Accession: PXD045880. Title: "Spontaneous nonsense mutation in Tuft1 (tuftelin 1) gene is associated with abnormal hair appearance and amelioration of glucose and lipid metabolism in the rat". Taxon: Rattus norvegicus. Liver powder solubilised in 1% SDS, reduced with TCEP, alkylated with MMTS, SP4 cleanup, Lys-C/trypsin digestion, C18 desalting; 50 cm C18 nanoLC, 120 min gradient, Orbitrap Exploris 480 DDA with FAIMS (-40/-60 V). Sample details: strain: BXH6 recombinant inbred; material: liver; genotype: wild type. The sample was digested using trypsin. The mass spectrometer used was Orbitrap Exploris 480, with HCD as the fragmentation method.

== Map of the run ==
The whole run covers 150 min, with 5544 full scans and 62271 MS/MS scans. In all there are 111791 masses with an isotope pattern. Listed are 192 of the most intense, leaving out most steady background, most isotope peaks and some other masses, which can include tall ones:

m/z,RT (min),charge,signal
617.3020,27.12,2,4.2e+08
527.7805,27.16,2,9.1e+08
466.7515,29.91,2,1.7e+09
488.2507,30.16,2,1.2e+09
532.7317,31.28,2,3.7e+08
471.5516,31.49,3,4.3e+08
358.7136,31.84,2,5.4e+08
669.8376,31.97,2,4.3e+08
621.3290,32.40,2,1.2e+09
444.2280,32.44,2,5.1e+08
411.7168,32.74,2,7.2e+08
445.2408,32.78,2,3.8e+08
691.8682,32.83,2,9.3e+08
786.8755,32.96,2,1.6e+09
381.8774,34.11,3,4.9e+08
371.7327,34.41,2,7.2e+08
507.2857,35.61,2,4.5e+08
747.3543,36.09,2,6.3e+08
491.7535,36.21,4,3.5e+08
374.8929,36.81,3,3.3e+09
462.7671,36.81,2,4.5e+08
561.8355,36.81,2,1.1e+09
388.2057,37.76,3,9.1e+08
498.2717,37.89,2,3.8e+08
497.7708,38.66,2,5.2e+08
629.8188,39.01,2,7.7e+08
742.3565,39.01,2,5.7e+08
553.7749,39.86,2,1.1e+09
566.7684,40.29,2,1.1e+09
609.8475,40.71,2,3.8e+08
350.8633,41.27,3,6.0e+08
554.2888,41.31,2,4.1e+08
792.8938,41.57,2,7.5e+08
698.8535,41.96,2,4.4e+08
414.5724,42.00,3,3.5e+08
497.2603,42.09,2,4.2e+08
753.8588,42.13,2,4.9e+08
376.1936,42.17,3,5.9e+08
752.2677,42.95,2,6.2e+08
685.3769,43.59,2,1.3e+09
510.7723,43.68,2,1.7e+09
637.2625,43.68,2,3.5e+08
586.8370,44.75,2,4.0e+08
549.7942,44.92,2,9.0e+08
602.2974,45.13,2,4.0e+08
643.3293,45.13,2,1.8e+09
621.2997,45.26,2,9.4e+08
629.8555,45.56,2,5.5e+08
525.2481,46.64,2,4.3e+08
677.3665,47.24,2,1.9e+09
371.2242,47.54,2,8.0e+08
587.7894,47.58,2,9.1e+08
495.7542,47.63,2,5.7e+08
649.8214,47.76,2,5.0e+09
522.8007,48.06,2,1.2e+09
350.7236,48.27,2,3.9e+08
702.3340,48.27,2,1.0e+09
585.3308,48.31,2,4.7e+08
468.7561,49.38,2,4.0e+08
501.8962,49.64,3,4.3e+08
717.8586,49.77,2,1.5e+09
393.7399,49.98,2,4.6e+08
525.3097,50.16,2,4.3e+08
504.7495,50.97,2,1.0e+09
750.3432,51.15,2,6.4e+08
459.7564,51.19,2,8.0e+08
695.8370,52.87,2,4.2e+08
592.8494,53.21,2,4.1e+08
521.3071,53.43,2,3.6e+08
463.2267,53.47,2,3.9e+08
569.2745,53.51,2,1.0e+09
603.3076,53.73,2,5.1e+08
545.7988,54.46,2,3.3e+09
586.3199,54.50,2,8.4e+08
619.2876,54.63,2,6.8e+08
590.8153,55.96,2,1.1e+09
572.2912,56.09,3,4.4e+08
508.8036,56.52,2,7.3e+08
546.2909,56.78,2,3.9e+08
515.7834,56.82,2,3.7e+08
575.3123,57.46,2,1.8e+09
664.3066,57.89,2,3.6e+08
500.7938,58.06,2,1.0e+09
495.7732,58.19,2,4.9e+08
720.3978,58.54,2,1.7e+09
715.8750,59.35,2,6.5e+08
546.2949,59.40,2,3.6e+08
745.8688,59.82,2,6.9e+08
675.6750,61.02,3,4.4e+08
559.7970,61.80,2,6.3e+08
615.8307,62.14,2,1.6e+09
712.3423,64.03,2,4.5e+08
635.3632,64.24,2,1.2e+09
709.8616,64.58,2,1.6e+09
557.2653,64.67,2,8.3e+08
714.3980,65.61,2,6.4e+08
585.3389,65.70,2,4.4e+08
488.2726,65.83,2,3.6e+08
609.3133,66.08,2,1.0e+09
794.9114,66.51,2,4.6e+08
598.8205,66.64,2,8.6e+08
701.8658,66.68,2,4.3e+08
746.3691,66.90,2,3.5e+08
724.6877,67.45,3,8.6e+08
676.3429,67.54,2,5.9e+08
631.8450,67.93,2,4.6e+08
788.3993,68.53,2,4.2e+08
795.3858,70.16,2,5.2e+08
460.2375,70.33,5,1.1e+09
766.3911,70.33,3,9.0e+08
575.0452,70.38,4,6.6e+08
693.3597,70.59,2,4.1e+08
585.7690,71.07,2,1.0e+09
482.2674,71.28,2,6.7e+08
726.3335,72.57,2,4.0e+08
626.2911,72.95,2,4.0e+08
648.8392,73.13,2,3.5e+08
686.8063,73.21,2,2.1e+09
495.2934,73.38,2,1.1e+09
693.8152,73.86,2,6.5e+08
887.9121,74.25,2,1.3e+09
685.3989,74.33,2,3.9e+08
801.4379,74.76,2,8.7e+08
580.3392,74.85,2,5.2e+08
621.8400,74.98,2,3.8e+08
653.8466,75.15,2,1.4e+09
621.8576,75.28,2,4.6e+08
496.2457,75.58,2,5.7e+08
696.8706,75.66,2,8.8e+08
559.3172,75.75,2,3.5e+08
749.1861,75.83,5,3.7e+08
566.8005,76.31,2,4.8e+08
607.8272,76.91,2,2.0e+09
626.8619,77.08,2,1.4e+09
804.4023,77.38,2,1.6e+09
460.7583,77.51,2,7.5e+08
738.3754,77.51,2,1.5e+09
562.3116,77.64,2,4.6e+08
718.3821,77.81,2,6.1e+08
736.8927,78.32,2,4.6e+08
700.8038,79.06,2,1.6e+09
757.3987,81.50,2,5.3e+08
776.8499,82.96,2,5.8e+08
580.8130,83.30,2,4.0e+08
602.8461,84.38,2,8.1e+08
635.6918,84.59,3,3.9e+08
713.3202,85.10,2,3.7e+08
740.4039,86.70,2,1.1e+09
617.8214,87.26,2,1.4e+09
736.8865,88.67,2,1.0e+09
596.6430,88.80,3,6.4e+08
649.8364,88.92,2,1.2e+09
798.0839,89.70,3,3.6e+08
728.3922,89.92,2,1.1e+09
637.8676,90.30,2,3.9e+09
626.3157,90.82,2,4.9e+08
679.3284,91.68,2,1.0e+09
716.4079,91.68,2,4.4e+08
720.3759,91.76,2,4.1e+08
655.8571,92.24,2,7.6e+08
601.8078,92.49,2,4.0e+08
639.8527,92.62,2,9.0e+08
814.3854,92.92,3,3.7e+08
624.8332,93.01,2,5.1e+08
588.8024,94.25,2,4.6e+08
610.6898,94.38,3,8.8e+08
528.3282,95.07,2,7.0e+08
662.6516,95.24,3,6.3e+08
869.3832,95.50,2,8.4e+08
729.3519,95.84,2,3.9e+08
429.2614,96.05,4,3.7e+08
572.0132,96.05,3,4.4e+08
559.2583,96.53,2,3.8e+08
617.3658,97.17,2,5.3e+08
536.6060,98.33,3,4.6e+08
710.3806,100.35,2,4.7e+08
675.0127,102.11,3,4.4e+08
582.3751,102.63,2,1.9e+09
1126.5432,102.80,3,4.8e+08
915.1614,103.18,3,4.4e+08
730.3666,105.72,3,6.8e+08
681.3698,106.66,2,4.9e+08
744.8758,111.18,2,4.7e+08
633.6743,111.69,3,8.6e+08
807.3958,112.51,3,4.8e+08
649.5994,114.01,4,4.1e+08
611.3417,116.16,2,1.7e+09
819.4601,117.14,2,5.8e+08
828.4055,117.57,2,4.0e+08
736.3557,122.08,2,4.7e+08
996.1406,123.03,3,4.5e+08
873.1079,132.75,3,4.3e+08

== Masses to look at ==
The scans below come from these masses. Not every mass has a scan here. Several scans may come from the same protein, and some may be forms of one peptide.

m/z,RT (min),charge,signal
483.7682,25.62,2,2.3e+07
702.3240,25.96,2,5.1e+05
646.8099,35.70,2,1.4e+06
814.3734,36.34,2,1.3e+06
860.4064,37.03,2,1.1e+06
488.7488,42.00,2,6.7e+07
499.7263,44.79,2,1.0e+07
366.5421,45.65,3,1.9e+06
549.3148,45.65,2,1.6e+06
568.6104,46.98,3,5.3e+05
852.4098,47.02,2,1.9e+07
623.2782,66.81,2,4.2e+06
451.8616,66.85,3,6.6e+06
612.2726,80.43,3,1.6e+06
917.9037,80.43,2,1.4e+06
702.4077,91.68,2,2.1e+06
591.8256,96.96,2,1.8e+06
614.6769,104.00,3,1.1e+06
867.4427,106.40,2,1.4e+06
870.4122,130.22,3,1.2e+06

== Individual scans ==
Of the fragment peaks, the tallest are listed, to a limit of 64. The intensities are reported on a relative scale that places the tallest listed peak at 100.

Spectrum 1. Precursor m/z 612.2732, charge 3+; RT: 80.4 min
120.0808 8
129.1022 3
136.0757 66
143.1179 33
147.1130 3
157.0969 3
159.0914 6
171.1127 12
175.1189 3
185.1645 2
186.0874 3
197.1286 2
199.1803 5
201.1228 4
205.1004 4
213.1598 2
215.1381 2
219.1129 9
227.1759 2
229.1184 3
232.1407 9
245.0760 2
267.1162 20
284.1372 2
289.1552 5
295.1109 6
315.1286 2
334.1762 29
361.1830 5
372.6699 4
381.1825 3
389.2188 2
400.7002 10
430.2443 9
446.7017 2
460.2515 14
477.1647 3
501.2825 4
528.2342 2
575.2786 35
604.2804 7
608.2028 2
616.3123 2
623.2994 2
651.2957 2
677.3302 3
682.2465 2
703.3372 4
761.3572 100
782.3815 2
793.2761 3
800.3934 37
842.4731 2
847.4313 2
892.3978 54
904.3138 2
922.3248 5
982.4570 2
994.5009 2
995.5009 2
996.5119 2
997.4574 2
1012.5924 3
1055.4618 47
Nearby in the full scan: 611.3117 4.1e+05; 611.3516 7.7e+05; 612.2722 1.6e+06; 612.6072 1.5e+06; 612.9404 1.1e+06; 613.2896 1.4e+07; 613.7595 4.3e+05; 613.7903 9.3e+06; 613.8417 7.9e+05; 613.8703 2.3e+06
Identified fragments: 147.1130 y1 +K, 430.2443 y3 +PW, 501.2825 y4 +A, 616.3123 y5 +D, 703.3372 y6 +S, 800.3934 y7 +P, 400.7002 y7^2+, 477.1647 b4, 608.2028 b5 +M, 793.2761 b7 +GQ, 922.3248 b8 +E, 129.1022 y1-H2O, 782.3815 y7-H2O, 904.3138 b8-H2O, 205.1004 a2, 159.0914 W immonium
Hits:
* TMDEMGQEIPSDAPWK - 0.99

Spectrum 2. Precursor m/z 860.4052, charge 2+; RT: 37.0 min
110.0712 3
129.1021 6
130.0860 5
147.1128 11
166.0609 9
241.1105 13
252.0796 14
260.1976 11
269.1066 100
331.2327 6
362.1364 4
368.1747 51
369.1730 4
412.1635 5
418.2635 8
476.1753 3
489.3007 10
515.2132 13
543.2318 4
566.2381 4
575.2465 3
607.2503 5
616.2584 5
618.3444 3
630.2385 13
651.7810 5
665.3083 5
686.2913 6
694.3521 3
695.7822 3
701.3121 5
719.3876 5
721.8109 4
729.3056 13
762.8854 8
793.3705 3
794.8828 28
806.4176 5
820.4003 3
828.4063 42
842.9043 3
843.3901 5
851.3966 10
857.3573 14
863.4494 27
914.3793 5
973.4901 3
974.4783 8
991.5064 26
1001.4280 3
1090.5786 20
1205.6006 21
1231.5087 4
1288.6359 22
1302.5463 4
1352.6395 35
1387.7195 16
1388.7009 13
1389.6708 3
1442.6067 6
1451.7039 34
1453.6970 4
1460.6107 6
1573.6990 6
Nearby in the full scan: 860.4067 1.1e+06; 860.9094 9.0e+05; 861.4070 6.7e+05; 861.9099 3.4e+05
Identified fragments: 147.1128 y1 +K, 260.1976 y2 +I, 331.2327 y3 +A, 418.2635 y4 +S, 489.3007 y5 +A, 618.3444 y6 +E, 719.3876 y7 +T, 806.4176 y8 +S, 863.4494 y9 +G, 991.5064 y10 +Q, 1090.5786 y11 +V, 1205.6006 y12 +D, 1352.6395 y13 +M[Oxidation], 1451.7039 y14 +V, 794.8828 y15^2+ +H, 269.1066 b2 +MH, 368.1747 b3 +V, 515.2132 b4 +M[Oxidation], 630.2385 b5 +D, 729.3056 b6 +V, 857.3573 b7 +Q, 914.3793 b8 +G, 1001.4280 b9 +S, 1231.5087 b11 +TE, 616.2584 b11^2+, 1302.5463 b12 +A, 651.7810 b12^2+, 1460.6107 b14 +SA, 1573.6990 b15 +I, 129.1021 y1-H2O, 130.0860 y1-NH3, 973.4901 y10-H2O, 974.4783 y10-NH3, 1288.6359 y13-CH4SO, 762.8854 y15-CH4SO^2+, 566.2381 b5-CH4SO, 665.3083 b6-CH4SO, 793.3705 b7-CH4SO, 543.2318 b10-NH3^2+, 607.2503 b11-H2O^2+, 686.2913 b13-H2O^2+, 1442.6067 b14-H2O, 721.8109 b14-H2O^2+, 241.1105 a2, 701.3121 a6, 828.4063 parent-CH4SO^2+, 851.3966 parent-H2O^2+, 362.1364 int. VM[Oxidation]D, 110.0712 H immonium
Hits:
* MHVM[Oxidation]DVQGSTEASAIK - 0.99

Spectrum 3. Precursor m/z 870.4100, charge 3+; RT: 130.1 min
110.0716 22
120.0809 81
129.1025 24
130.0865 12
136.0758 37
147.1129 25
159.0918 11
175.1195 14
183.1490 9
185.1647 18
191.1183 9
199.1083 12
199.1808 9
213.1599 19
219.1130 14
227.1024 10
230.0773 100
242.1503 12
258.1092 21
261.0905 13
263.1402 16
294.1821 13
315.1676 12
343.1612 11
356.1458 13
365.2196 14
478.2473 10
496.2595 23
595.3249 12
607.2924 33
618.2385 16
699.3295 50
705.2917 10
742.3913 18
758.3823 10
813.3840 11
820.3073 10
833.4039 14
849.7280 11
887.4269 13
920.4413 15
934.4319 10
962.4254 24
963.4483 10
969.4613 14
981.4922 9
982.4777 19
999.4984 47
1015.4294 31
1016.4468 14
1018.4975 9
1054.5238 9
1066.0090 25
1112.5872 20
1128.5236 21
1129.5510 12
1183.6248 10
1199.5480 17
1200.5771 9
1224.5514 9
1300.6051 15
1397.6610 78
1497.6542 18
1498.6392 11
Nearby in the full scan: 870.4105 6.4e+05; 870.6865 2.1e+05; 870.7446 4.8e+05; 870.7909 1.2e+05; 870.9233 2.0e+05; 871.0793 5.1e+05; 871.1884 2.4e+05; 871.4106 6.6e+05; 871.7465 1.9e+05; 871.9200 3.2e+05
Identified fragments: 147.1129 y1 +K, 294.1821 y2 +F, 365.2196 y3 +A, 496.2595 y4 +M, 595.3249 y5 +V, 742.3913 y6 +F, 999.4984 y8 +QE, 1112.5872 y9 +L, 1183.6248 y10 +A, 478.2473 b4, 607.2924 b5 +E, 962.4254 b8 +PEE, 129.1025 y1-H2O, 130.0865 y1-NH3, 981.4922 y8-H2O, 982.4777 y8-NH3, 705.2917 b12-NH3^2+, 934.4319 a8, 356.1458 int. EPE, 618.2385 int. PEEFD, 120.0809 F immonium
Hits:
* KFAMEPEEFDSDALQEFVMAFK - 0.99

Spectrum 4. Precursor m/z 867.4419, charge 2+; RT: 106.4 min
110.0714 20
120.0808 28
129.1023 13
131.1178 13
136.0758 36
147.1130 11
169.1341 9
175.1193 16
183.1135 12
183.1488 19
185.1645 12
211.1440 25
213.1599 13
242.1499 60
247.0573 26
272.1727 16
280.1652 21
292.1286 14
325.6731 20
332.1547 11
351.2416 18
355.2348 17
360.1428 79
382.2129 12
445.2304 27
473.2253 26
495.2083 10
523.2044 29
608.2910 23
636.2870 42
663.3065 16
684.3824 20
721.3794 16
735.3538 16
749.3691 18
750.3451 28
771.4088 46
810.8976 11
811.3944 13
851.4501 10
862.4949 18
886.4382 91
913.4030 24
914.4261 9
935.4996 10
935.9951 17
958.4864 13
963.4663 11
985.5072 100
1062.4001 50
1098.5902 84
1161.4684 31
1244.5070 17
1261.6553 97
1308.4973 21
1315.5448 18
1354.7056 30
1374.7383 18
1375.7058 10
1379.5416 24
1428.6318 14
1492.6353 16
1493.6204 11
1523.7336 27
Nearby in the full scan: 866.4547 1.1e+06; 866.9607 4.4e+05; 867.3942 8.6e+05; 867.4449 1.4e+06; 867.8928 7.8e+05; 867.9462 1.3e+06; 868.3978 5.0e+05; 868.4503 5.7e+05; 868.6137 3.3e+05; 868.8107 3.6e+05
Identified fragments: 175.1193 y1 +R, 272.1727 y2 +P, 684.3824 y7, 771.4088 y8 +S, 886.4382 y9 +D, 985.5072 y10 +V, 1098.5902 y11 +L, 1261.6553 y12 +Y, 1374.7383 y13 +I, 1523.7336 y14 +C[Methylthio], 810.8976 y15^2+ +P, 211.1440 b2 +LP, 360.1428 b3 +C[Methylthio], 473.2253 b4 +I, 636.2870 b5 +Y, 749.3691 b6 +L, 963.4663 b8 +VD, 183.1488 a2, 445.2304 a4, 608.2910 a5, 721.3794 a6, 185.1645 int. LV-CO, 213.1599 int. LV, 247.0573 int. PC[Methylthio], 523.2044 int. PC[Methylthio]IY, 735.3538 int. PC[Methylthio]IYLV, 136.0758 Y immonium, 811.3944 y15^2+ isotope
Hits:
* LPC[Methylthio]IYLVDSGGANLPR - 0.99

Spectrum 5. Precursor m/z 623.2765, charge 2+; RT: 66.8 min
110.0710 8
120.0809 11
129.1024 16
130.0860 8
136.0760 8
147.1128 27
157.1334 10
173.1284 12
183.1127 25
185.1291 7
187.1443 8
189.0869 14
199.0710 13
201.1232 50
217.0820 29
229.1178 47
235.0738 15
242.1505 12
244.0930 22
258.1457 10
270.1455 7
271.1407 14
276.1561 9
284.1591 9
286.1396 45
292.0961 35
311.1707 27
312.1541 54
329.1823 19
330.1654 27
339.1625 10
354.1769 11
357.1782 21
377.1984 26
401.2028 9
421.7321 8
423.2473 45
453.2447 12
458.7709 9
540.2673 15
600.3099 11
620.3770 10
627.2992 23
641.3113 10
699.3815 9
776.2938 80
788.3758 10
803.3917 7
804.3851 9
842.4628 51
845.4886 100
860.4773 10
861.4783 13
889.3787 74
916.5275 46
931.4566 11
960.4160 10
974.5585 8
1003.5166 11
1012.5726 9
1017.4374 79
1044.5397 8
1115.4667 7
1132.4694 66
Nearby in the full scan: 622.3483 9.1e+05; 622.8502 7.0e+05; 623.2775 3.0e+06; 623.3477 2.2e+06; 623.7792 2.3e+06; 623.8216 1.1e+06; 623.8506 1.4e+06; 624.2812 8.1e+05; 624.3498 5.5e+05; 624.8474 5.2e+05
Identified fragments: 147.1128 y1 +K, 276.1561 y2 +E, 377.1984 y3 +T, 540.2673 y4 +Y, 627.2992 y5 +S, 776.2938 y6 +C[Methylthio], 889.3787 y7 +L, 960.4160 y8 +A, 1017.4374 y9 +G, 1132.4694 y10 +D, 229.1178 b2 +LD, 286.1396 b3 +G, 357.1782 b4 +A, 129.1024 y1-H2O, 130.0860 y1-NH3, 339.1625 b4-H2O, 201.1232 a2, 258.1457 a3, 329.1823 a4, 157.1334 int. AL-CO, 185.1291 int. AL, 242.1505 int. GAL, 244.0930 int. DGA, 136.0760 Y immonium
Hits:
* LDGALC[Methylthio]SYTEK - 0.99

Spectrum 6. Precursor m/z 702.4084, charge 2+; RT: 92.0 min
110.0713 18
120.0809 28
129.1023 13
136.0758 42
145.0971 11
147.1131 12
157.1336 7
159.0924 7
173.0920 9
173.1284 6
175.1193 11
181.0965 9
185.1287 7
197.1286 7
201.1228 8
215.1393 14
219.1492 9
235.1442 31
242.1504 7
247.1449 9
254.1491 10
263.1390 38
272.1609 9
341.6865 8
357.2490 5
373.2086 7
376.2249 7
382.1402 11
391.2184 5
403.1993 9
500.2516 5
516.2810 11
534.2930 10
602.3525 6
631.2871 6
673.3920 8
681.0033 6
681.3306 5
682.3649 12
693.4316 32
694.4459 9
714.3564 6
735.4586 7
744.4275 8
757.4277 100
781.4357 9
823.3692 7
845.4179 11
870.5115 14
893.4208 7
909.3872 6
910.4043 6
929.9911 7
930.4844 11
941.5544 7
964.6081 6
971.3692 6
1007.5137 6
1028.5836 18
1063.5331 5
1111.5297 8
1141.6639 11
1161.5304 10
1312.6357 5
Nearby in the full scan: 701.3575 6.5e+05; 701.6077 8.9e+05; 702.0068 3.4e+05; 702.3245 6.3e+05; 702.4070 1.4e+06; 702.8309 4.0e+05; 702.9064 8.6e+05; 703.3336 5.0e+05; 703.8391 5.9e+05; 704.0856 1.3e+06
Identified fragments: 147.1131 y1 +K, 757.4277 y7, 870.5115 y8 +I, 941.5544 y9 +A, 1028.5836 y10 +S, 1141.6639 y11 +I, 263.1390 b2 +YV, 376.2249 b3 +I, 534.2930 b5 +SA, 744.4275 b7 +IP, 129.1023 y1-H2O, 693.4316 y7-CH4SO, 516.2810 b5-H2O, 235.1442 a2, 157.1336 int. AI-CO, 173.1284 int. IS-CO, 185.1287 int. AI, 197.1286 int. PV, 201.1228 int. IS, 254.1491 int. ISA-H2O, 272.1609 int. ISA, 136.0758 Y immonium
Hits:
* YVISAIPPVLGM[Oxidation]K - 0.99

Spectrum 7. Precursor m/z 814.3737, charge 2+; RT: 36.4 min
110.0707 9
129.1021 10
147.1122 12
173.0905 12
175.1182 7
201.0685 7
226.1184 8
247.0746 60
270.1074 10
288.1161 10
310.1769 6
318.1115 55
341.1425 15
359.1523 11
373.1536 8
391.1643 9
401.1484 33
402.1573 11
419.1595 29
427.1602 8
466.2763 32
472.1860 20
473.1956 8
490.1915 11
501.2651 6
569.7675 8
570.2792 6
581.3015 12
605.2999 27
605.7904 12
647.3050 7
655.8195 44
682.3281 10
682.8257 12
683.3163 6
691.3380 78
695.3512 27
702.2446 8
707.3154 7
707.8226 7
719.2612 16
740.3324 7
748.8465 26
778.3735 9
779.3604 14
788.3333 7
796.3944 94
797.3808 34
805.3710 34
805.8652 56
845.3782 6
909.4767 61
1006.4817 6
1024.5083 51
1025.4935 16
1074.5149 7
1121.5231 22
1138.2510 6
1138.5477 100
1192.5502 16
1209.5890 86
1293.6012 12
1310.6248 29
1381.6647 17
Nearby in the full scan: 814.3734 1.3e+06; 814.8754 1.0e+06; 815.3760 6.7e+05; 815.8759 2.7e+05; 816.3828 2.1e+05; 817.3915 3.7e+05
Identified fragments: 147.1122 y1 +K, 310.1769 y2 +Y, 466.2763 y3 +R, 581.3015 y4 +D, 695.3512 y5 +N, 796.3944 y6 +T, 909.4767 y7 +I, 1024.5083 y8 +D, 1138.5477 y9 +N, 569.7675 y9^2+, 1209.5890 y10 +A, 605.2999 y10^2+, 1310.6248 y11 +T, 655.8195 y11^2+, 1381.6647 y12 +A, 691.3380 y12^2+, 748.8465 y13^2+ +D, 247.0746 b2 +MD, 318.1115 b3 +A, 419.1595 b4 +T, 490.1915 b5 +A, 719.2612 b7 +ND, 129.1021 y1-H2O, 778.3735 y6-H2O, 779.3604 y6-NH3, 1006.4817 y8-H2O, 1121.5231 y9-NH3, 1192.5502 y10-NH3, 1293.6012 y11-NH3, 647.3050 y11-NH3^2+, 682.3281 y12-H2O^2+, 682.8257 y12-NH3^2+, 740.3324 y13-NH3^2+, 401.1484 b4-H2O, 472.1860 b5-H2O, 702.2446 b7-NH3, 391.1643 a4, 805.3710 parent-H2O^2+, 805.8652 parent-NH3^2+, 173.0905 int. AT, 270.1074 int. DAT-H2O, 288.1161 int. DAT
Hits:
* MDATANDITNDRYK - 0.99

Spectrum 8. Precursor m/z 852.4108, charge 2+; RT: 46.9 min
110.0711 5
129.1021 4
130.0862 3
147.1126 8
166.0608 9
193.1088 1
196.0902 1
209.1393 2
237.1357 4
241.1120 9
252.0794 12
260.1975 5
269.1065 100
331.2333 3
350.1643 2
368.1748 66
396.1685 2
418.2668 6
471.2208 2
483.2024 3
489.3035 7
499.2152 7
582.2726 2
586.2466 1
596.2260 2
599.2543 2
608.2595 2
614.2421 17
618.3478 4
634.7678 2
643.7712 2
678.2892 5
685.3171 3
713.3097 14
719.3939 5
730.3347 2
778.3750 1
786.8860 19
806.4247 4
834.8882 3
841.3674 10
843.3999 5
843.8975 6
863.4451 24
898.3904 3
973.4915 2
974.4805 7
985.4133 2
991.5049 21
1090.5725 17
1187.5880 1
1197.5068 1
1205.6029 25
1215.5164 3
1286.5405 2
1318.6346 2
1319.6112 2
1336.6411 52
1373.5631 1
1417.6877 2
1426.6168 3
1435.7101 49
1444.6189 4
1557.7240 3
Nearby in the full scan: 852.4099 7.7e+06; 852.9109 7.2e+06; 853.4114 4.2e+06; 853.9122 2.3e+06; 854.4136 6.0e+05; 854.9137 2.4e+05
Against scan 2, the neutral mass is about 15.99 Da lighter. Recurring here: that scan's y5, y6, y7, y8, y9, y10, y11 and y12. Shifted by that mass: scan 2's b4 to 499.2152, b5 to 614.2421, b6 to 713.3097, b7 to 841.3674, b8 to 898.3904.
Identified fragments: 147.1126 y1 +K, 260.1975 y2 +I, 331.2333 y3 +A, 418.2668 y4 +S, 489.3035 y5 +A, 618.3478 y6 +E, 719.3939 y7 +T, 806.4247 y8 +S, 863.4451 y9 +G, 991.5049 y10 +Q, 1090.5725 y11 +V, 1205.6029 y12 +D, 1336.6411 y13 +M, 1435.7101 y14 +V, 786.8860 y15^2+ +H, 269.1065 b2 +MH, 368.1748 b3 +V, 499.2152 b4 +M, 614.2421 b5 +D, 713.3097 b6 +V, 841.3674 b7 +Q, 898.3904 b8 +G, 985.4133 b9 +S, 1215.5164 b11 +TE, 608.2595 b11^2+, 1286.5405 b12 +A, 1444.6189 b14 +SA, 129.1021 y1-H2O, 130.0862 y1-NH3, 973.4915 y10-H2O, 974.4805 y10-NH3, 1187.5880 y12-H2O, 1318.6346 y13-H2O, 1319.6112 y13-NH3, 1417.6877 y14-H2O, 778.3750 y15-NH3^2+, 350.1643 b3-H2O, 596.2260 b5-H2O, 1197.5068 b11-H2O, 599.2543 b11-H2O^2+, 634.7678 b12-H2O^2+, 678.2892 b13-H2O^2+, 1426.6168 b14-H2O, 241.1120 a2, 471.2208 a4, 586.2466 a5, 685.3171 a6, 843.3999 parent-H2O^2+, 843.8975 parent-NH3^2+, 209.1393 int. HV-CO, 237.1357 int. HV, 483.2024 int. HVMD, 110.0711 H immonium
Hits:
* MHVMDVQGSTEASAIK - 0.99

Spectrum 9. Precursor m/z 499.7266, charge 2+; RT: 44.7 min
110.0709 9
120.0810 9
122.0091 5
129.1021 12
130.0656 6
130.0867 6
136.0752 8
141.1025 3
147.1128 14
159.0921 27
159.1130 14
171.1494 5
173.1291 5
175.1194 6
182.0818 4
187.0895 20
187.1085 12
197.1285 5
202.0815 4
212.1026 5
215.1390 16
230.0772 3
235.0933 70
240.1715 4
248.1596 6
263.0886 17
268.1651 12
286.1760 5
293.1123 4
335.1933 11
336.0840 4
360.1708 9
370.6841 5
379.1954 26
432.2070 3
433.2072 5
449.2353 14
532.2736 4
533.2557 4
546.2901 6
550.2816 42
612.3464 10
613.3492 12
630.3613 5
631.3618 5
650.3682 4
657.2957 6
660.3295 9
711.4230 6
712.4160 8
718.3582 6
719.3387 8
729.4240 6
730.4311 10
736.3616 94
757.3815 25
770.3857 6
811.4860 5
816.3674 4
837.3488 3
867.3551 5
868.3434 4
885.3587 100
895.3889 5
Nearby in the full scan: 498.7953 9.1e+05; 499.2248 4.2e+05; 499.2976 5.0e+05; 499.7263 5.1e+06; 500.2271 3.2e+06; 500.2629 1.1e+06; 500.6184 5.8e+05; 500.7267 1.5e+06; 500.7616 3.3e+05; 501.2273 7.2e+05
Identified fragments: 147.1128 y1 +K, 248.1596 y2 +T, 335.1933 y3 +S, 449.2353 y4 +N, 550.2816 y5 +T, 736.3616 y6 +W, 885.3587 y7 +C[Methylthio], 263.0886 b2 +IC[Methylthio], 129.1021 y1-H2O, 130.0867 y1-NH3, 432.2070 y4-NH3, 532.2736 y5-H2O, 533.2557 y5-NH3, 718.3582 y6-H2O, 719.3387 y6-NH3, 360.1708 y6-NH3^2+, 867.3551 y7-H2O, 235.0933 a2, 202.0815 int. NS, 336.0840 int. C[Methylthio]W, 159.0921 W immonium
Hits:
* IC[Methylthio]WTNSTK - 0.99

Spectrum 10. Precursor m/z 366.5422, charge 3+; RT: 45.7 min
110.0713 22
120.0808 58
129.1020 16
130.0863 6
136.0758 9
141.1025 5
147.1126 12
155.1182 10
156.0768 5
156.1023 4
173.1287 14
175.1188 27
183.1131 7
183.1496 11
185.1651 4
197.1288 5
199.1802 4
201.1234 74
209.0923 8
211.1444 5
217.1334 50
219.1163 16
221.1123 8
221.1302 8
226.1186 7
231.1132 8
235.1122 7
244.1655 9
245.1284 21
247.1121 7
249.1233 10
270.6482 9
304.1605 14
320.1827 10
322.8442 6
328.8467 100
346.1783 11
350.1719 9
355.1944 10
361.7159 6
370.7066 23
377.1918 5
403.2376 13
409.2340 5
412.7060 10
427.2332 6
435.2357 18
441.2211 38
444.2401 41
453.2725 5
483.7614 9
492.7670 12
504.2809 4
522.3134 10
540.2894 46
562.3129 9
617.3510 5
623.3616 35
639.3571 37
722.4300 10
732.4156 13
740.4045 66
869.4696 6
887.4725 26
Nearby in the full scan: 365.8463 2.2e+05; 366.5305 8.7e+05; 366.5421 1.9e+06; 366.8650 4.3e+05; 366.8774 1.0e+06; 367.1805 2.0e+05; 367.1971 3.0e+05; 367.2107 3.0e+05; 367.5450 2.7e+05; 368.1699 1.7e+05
Identified fragments: 175.1188 y1 +R, 304.1605 y2 +E, 441.2211 y3 +H, 221.1123 y3^2+, 540.2894 y4 +V, 270.6482 y4^2+, 639.3571 y5 +V, 320.1827 y5^2+, 740.4045 y6 +T, 370.7066 y6^2+, 887.4725 y7 +F, 444.2401 y7^2+, 492.7670 y8^2+ +P, 328.8467 y8^3+, 211.1444 b2 +LP, 869.4696 y7-H2O, 435.2357 y7-H2O^2+, 483.7614 y8-H2O^2+, 183.1496 a2, 173.1287 int. TV-CO, 183.1131 int. TV-H2O, 201.1234 int. TV, 217.1334 int. PF-CO, 221.1302 int. FT-CO, 231.1132 int. FT-H2O, 245.1284 int. PF, 249.1233 int. FT, 346.1783 int. PFT, 110.0713 H immonium, 120.0808 F immonium
Hits:
* LPFTVVHER - 0.99

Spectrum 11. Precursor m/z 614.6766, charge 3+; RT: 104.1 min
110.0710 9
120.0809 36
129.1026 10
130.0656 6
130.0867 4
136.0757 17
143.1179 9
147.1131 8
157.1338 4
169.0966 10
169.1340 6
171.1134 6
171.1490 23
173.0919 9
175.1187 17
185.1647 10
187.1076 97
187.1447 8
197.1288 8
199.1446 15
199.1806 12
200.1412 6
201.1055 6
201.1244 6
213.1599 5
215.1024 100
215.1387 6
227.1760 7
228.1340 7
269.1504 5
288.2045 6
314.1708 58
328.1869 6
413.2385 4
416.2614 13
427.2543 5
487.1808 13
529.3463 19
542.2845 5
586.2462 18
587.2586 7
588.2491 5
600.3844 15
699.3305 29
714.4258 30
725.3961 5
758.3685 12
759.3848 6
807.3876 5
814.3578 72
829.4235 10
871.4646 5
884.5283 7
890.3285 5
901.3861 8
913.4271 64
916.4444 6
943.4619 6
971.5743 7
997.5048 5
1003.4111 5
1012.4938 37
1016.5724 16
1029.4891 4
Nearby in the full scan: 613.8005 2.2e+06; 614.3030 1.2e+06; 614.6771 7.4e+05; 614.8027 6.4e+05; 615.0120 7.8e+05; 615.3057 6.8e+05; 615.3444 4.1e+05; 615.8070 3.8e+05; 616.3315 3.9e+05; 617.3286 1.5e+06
Identified fragments: 175.1187 y1 +R, 288.2045 y2 +L, 416.2614 y3 +Q, 529.3463 y4 +L, 600.3844 y5 +A, 714.4258 y6 +N, 884.5283 y8 +GL, 971.5743 y9 +S, 169.0966 b2 +AP, 758.3685 b7, 871.4646 b8 +I, 997.5048 b10-H2O, 136.0757 Y immonium
Hits:
* APLPYSEISGLNALQLR - 0.99
Looks chimeric with: DVVVDLVC[Methylthio]YR (2+, m/z 613.80): 215.1024 b2, 314.1708 b3, 413.2385 b4, 487.1808 y3, 586.2462 y4, 699.3305 y5, 814.3578 y6, 913.4271 y7, 1012.4938 y8

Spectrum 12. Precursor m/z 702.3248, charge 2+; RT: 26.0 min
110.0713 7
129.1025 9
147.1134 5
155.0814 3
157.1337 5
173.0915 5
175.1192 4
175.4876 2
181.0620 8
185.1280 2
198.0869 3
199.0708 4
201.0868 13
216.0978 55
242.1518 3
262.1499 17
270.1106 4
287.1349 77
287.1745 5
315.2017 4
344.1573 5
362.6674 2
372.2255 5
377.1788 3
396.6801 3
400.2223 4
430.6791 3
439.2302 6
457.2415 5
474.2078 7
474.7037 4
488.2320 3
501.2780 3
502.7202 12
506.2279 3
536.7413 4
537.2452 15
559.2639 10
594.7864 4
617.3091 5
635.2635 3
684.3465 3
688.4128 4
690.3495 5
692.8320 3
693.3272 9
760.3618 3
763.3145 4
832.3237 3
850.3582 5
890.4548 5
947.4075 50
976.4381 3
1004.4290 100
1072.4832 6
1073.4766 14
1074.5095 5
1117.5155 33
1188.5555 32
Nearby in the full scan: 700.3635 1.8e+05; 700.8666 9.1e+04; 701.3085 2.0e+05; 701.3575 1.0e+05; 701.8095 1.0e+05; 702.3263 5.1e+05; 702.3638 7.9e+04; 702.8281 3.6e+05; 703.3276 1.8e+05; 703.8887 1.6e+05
Identified fragments: 175.1192 y1 +R, 262.1499 y2 +S, 377.1788 y3 +D, 506.2279 y4 +E, 635.2635 y5 +E, 763.3145 y6 +Q, 850.3582 y7 +S, 947.4075 y8 +P, 474.2078 y8^2+, 1004.4290 y9 +G, 502.7202 y9^2+, 1117.5155 y10 +L, 559.2639 y10^2+, 1188.5555 y11 +A, 594.7864 y11^2+, 216.0978 b2 +SQ, 287.1349 b3 +A, 400.2223 b4 +L, 457.2415 b5 +G, 198.0869 b2-H2O, 199.0708 b2-NH3, 270.1106 b3-NH3, 439.2302 b5-H2O, 372.2255 a4, 693.3272 parent-H2O^2+, 155.0814 int. GP, 157.1337 int. AL-CO, 185.1280 int. AL, 242.1518 int. ALG
Hits:
* SQALGPSQEEDSR - 0.99

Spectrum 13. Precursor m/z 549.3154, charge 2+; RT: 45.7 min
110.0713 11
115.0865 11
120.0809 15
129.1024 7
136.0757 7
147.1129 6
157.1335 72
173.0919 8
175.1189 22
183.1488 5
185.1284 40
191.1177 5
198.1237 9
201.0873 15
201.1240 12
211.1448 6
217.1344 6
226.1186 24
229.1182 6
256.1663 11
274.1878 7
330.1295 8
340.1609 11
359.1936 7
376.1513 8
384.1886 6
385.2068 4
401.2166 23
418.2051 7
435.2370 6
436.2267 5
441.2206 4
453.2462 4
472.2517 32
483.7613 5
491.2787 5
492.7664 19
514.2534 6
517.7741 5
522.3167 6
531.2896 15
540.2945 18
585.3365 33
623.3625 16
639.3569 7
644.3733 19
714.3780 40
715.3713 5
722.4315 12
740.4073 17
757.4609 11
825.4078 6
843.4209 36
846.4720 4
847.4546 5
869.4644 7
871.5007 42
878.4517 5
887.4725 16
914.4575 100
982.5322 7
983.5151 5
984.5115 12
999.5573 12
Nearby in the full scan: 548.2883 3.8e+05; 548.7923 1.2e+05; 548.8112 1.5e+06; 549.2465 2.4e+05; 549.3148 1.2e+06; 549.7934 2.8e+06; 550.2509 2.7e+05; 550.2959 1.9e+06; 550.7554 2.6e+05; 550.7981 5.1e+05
Same neutral mass as scan 10, in a different charge state and at about the same time. Shared peaks include that scan's b2, y1, y3, y4, y5, y6, y7 and y8^2+.
Identified fragments: 175.1189 y1 +R, 441.2206 y3 +HE, 540.2945 y4 +V, 639.3569 y5 +V, 740.4073 y6 +T, 887.4725 y7 +F, 492.7664 y8^2+ +P, 211.1448 b2 +LP, 869.4644 y7-H2O, 435.2370 y7-H2O^2+, 483.7613 y8-H2O^2+, 453.2462 b8-H2O^2+, 183.1488 a2, 110.0713 H immonium, 120.0809 F immonium
Hits:
* LPFTVVHER - 0.90
* PQNLLINER as its M+1 isotope - 0.05
The fragments do not clearly separate these candidates.
Looks chimeric with: AIAEELAPER (2+, m/z 549.79): 185.1284 b2, 256.1663 b3, 385.2068 b4, 401.2166 y3, 472.2517 y4, 514.2534 b5, 585.3365 y5, 714.3780 y6, 843.4209 y7, 914.4575 y8

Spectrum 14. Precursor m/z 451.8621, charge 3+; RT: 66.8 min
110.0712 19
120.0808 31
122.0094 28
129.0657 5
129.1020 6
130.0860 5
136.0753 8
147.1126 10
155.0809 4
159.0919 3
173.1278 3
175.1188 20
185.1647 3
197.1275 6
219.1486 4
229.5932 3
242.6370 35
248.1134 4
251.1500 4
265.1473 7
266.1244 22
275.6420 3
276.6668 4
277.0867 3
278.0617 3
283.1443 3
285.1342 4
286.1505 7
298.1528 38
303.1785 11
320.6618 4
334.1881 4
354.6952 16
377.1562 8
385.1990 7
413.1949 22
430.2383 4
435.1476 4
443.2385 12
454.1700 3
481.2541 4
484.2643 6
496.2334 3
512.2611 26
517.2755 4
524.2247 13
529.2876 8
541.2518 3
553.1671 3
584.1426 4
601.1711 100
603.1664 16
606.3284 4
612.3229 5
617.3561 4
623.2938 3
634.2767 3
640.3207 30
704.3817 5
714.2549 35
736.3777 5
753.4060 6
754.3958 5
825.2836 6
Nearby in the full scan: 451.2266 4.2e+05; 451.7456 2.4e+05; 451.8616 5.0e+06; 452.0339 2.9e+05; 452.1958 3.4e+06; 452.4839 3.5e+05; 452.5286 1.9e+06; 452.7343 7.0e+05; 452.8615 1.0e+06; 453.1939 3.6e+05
Identified fragments: 175.1188 y1 +R, 303.1785 y2 +Q, 601.1711 y4 +C[Methylthio]C[Methylthio], 714.2549 y5 +L, 129.0657 b2 +GA, 266.1244 b3 +H, 413.1949 b4 +F, 512.2611 b5 +V, 640.3207 b6 +Q, 320.6618 b6^2+, 753.4060 b7 +L, 286.1505 y2-NH3, 435.1476 y3-NH3, 584.1426 y4-NH3, 825.2836 y6-NH3, 248.1134 b3-H2O, 623.2938 b6-NH3, 736.3777 b7-NH3, 385.1990 a4, 484.2643 a5, 612.3229 a6, 278.0617 int. C[Methylthio]Q, 285.1342 int. HF, 110.0712 H immonium, 120.0808 F immonium
Hits:
* GAHFVQLC[Methylthio]C[Methylthio]QR - 0.99

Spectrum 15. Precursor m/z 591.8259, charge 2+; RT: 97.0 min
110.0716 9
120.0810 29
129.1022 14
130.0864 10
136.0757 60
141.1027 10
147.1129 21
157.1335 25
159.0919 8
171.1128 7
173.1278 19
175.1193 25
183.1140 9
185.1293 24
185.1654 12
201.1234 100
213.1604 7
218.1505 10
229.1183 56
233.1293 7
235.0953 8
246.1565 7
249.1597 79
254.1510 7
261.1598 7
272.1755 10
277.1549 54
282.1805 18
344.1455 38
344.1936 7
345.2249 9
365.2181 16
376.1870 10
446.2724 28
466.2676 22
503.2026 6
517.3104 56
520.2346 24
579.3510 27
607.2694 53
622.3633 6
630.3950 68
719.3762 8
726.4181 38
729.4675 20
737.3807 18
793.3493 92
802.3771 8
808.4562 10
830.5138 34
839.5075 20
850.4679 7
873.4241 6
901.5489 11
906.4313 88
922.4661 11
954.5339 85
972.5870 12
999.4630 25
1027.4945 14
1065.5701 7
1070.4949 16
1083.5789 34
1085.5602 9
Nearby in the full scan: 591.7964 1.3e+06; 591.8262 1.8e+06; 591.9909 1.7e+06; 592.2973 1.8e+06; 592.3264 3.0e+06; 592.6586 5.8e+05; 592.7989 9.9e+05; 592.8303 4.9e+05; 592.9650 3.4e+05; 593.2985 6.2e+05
Identified fragments: 147.1129 y1 +K, 218.1505 y2 +A, 365.2181 y3 +F, 466.2676 y4 +T, 579.3510 y5 +L, 726.4181 y6 +F, 839.5075 y7 +L, 954.5339 y8 +D, 1083.5789 y9 +E, 229.1183 b2 +VE, 344.1455 b3 +D, 129.1022 y1-H2O, 130.0864 y1-NH3, 1065.5701 y9-H2O, 201.1234 a2, 376.1870 int. DLF, 120.0810 F immonium
Hits:
* VEDLFLTFAK - 0.99
Looks chimeric with: ISVMGGEQAATVLATVAR (3+, m/z 591.99): 175.1193 y1, 246.1565 y2, 345.2249 y3, 446.2724 y4, 517.3104 y5, 630.3950 y6, 729.4675 y7, 802.3771 b8, 830.5138 y8, 901.5489 y9, 972.5870 y10

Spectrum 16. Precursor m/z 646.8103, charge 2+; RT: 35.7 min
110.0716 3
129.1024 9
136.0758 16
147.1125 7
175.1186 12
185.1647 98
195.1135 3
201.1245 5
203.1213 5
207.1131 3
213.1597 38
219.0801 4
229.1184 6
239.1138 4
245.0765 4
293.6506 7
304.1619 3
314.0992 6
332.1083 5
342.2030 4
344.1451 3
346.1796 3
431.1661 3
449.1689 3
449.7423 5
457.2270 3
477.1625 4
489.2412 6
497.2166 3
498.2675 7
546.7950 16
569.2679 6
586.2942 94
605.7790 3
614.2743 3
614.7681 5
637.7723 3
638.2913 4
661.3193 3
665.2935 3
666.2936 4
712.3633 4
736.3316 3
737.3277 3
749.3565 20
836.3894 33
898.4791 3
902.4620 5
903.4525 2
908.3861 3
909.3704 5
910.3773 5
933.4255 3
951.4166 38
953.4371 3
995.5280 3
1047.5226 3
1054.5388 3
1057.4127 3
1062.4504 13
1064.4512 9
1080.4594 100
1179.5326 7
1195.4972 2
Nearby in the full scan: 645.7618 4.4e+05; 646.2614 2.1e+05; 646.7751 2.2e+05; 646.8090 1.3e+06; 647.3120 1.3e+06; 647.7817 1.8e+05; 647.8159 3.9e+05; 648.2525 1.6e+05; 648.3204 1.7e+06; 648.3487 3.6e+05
Identified fragments: 175.1186 y1 +R, 304.1619 y2 +E, 489.2412 y4 +GQ, 586.2942 y5 +P, 293.6506 y5^2+, 749.3565 y6 +Y, 836.3894 y7 +S, 951.4166 y8 +D, 1080.4594 y9 +E, 1179.5326 y10 +V, 213.1597 b2 +LV, 342.2030 b3 +E, 457.2270 b4 +D, 569.2679 y5-NH3, 1062.4504 y9-H2O, 185.1647 a2, 638.2913 parent-NH3^2+, 201.1245 int. VE-CO, 229.1184 int. VE, 245.0765 int. ED, 314.0992 int. EDS-H2O, 332.1083 int. EDS, 344.1451 int. VED, 136.0758 Y immonium
Hits:
* LVEDSYPGQER - 0.99

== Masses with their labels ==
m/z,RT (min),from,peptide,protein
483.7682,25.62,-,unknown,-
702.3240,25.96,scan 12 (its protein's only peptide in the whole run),SQALGPSQEEDSR,Jcad (rests on one peptide)
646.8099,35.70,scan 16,LVEDSYPGQER,Entpd8
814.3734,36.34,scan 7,MDATANDITNDRYK,Pdia4
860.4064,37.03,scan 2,MHVM[Oxidation]DVQGSTEASAIK,Pdia4
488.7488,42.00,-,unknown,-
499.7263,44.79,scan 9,IC[Methylthio]WTNSTK,Maob
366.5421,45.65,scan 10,LPFTVVHER,Pigs
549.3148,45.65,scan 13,LPFTVVHER,Pigs
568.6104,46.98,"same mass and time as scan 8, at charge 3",MHVMDVQGSTEASAIK,Pdia4
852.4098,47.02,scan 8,MHVMDVQGSTEASAIK,Pdia4
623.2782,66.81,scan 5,LDGALC[Methylthio]SYTEK,Upp1
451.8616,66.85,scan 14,GAHFVQLC[Methylthio]C[Methylthio]QR,Mccc2
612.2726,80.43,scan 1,TMDEMGQEIPSDAPWK,Maob
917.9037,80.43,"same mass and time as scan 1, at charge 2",TMDEMGQEIPSDAPWK,Maob
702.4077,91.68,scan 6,YVISAIPPVLGM[Oxidation]K,Maob
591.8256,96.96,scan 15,VEDLFLTFAK,Sptan1
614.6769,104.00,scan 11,APLPYSEISGLNALQLR,Pigs
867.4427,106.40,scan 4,LPC[Methylthio]IYLVDSGGANLPR,Mccc2
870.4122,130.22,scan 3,KFAMEPEEFDSDALQEFVMAFK,Pdia4

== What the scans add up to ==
- Scans 1, 6 and 9: 3 peptides of Amine oxidase [flavin-containing] B (Maob, P19643). These scans cover residues 121-136, 155-162 and 259-271 of its 520 residues.
- Scans 2, 3, 7 and 8: 3 peptides of Protein disulfide-isomerase A4 (Pdia4, P38659). These scans cover residues 369-384, 483-504 and 581-594 of its 643 residues.
- Scans 4 and 14: 2 peptides of Methylcrotonoyl-CoA carboxylase beta chain, mitochondrial (Mccc2, Q5XIT9). These scans cover residues 165-180 and 384-394 of its 563 residues.
- Scans 10, 11 and 13: 2 peptides of GPI-anchor transamidase component PIGS (Pigs, Q5XI31). These scans cover residues 44-60 and 82-90 of its 555 residues.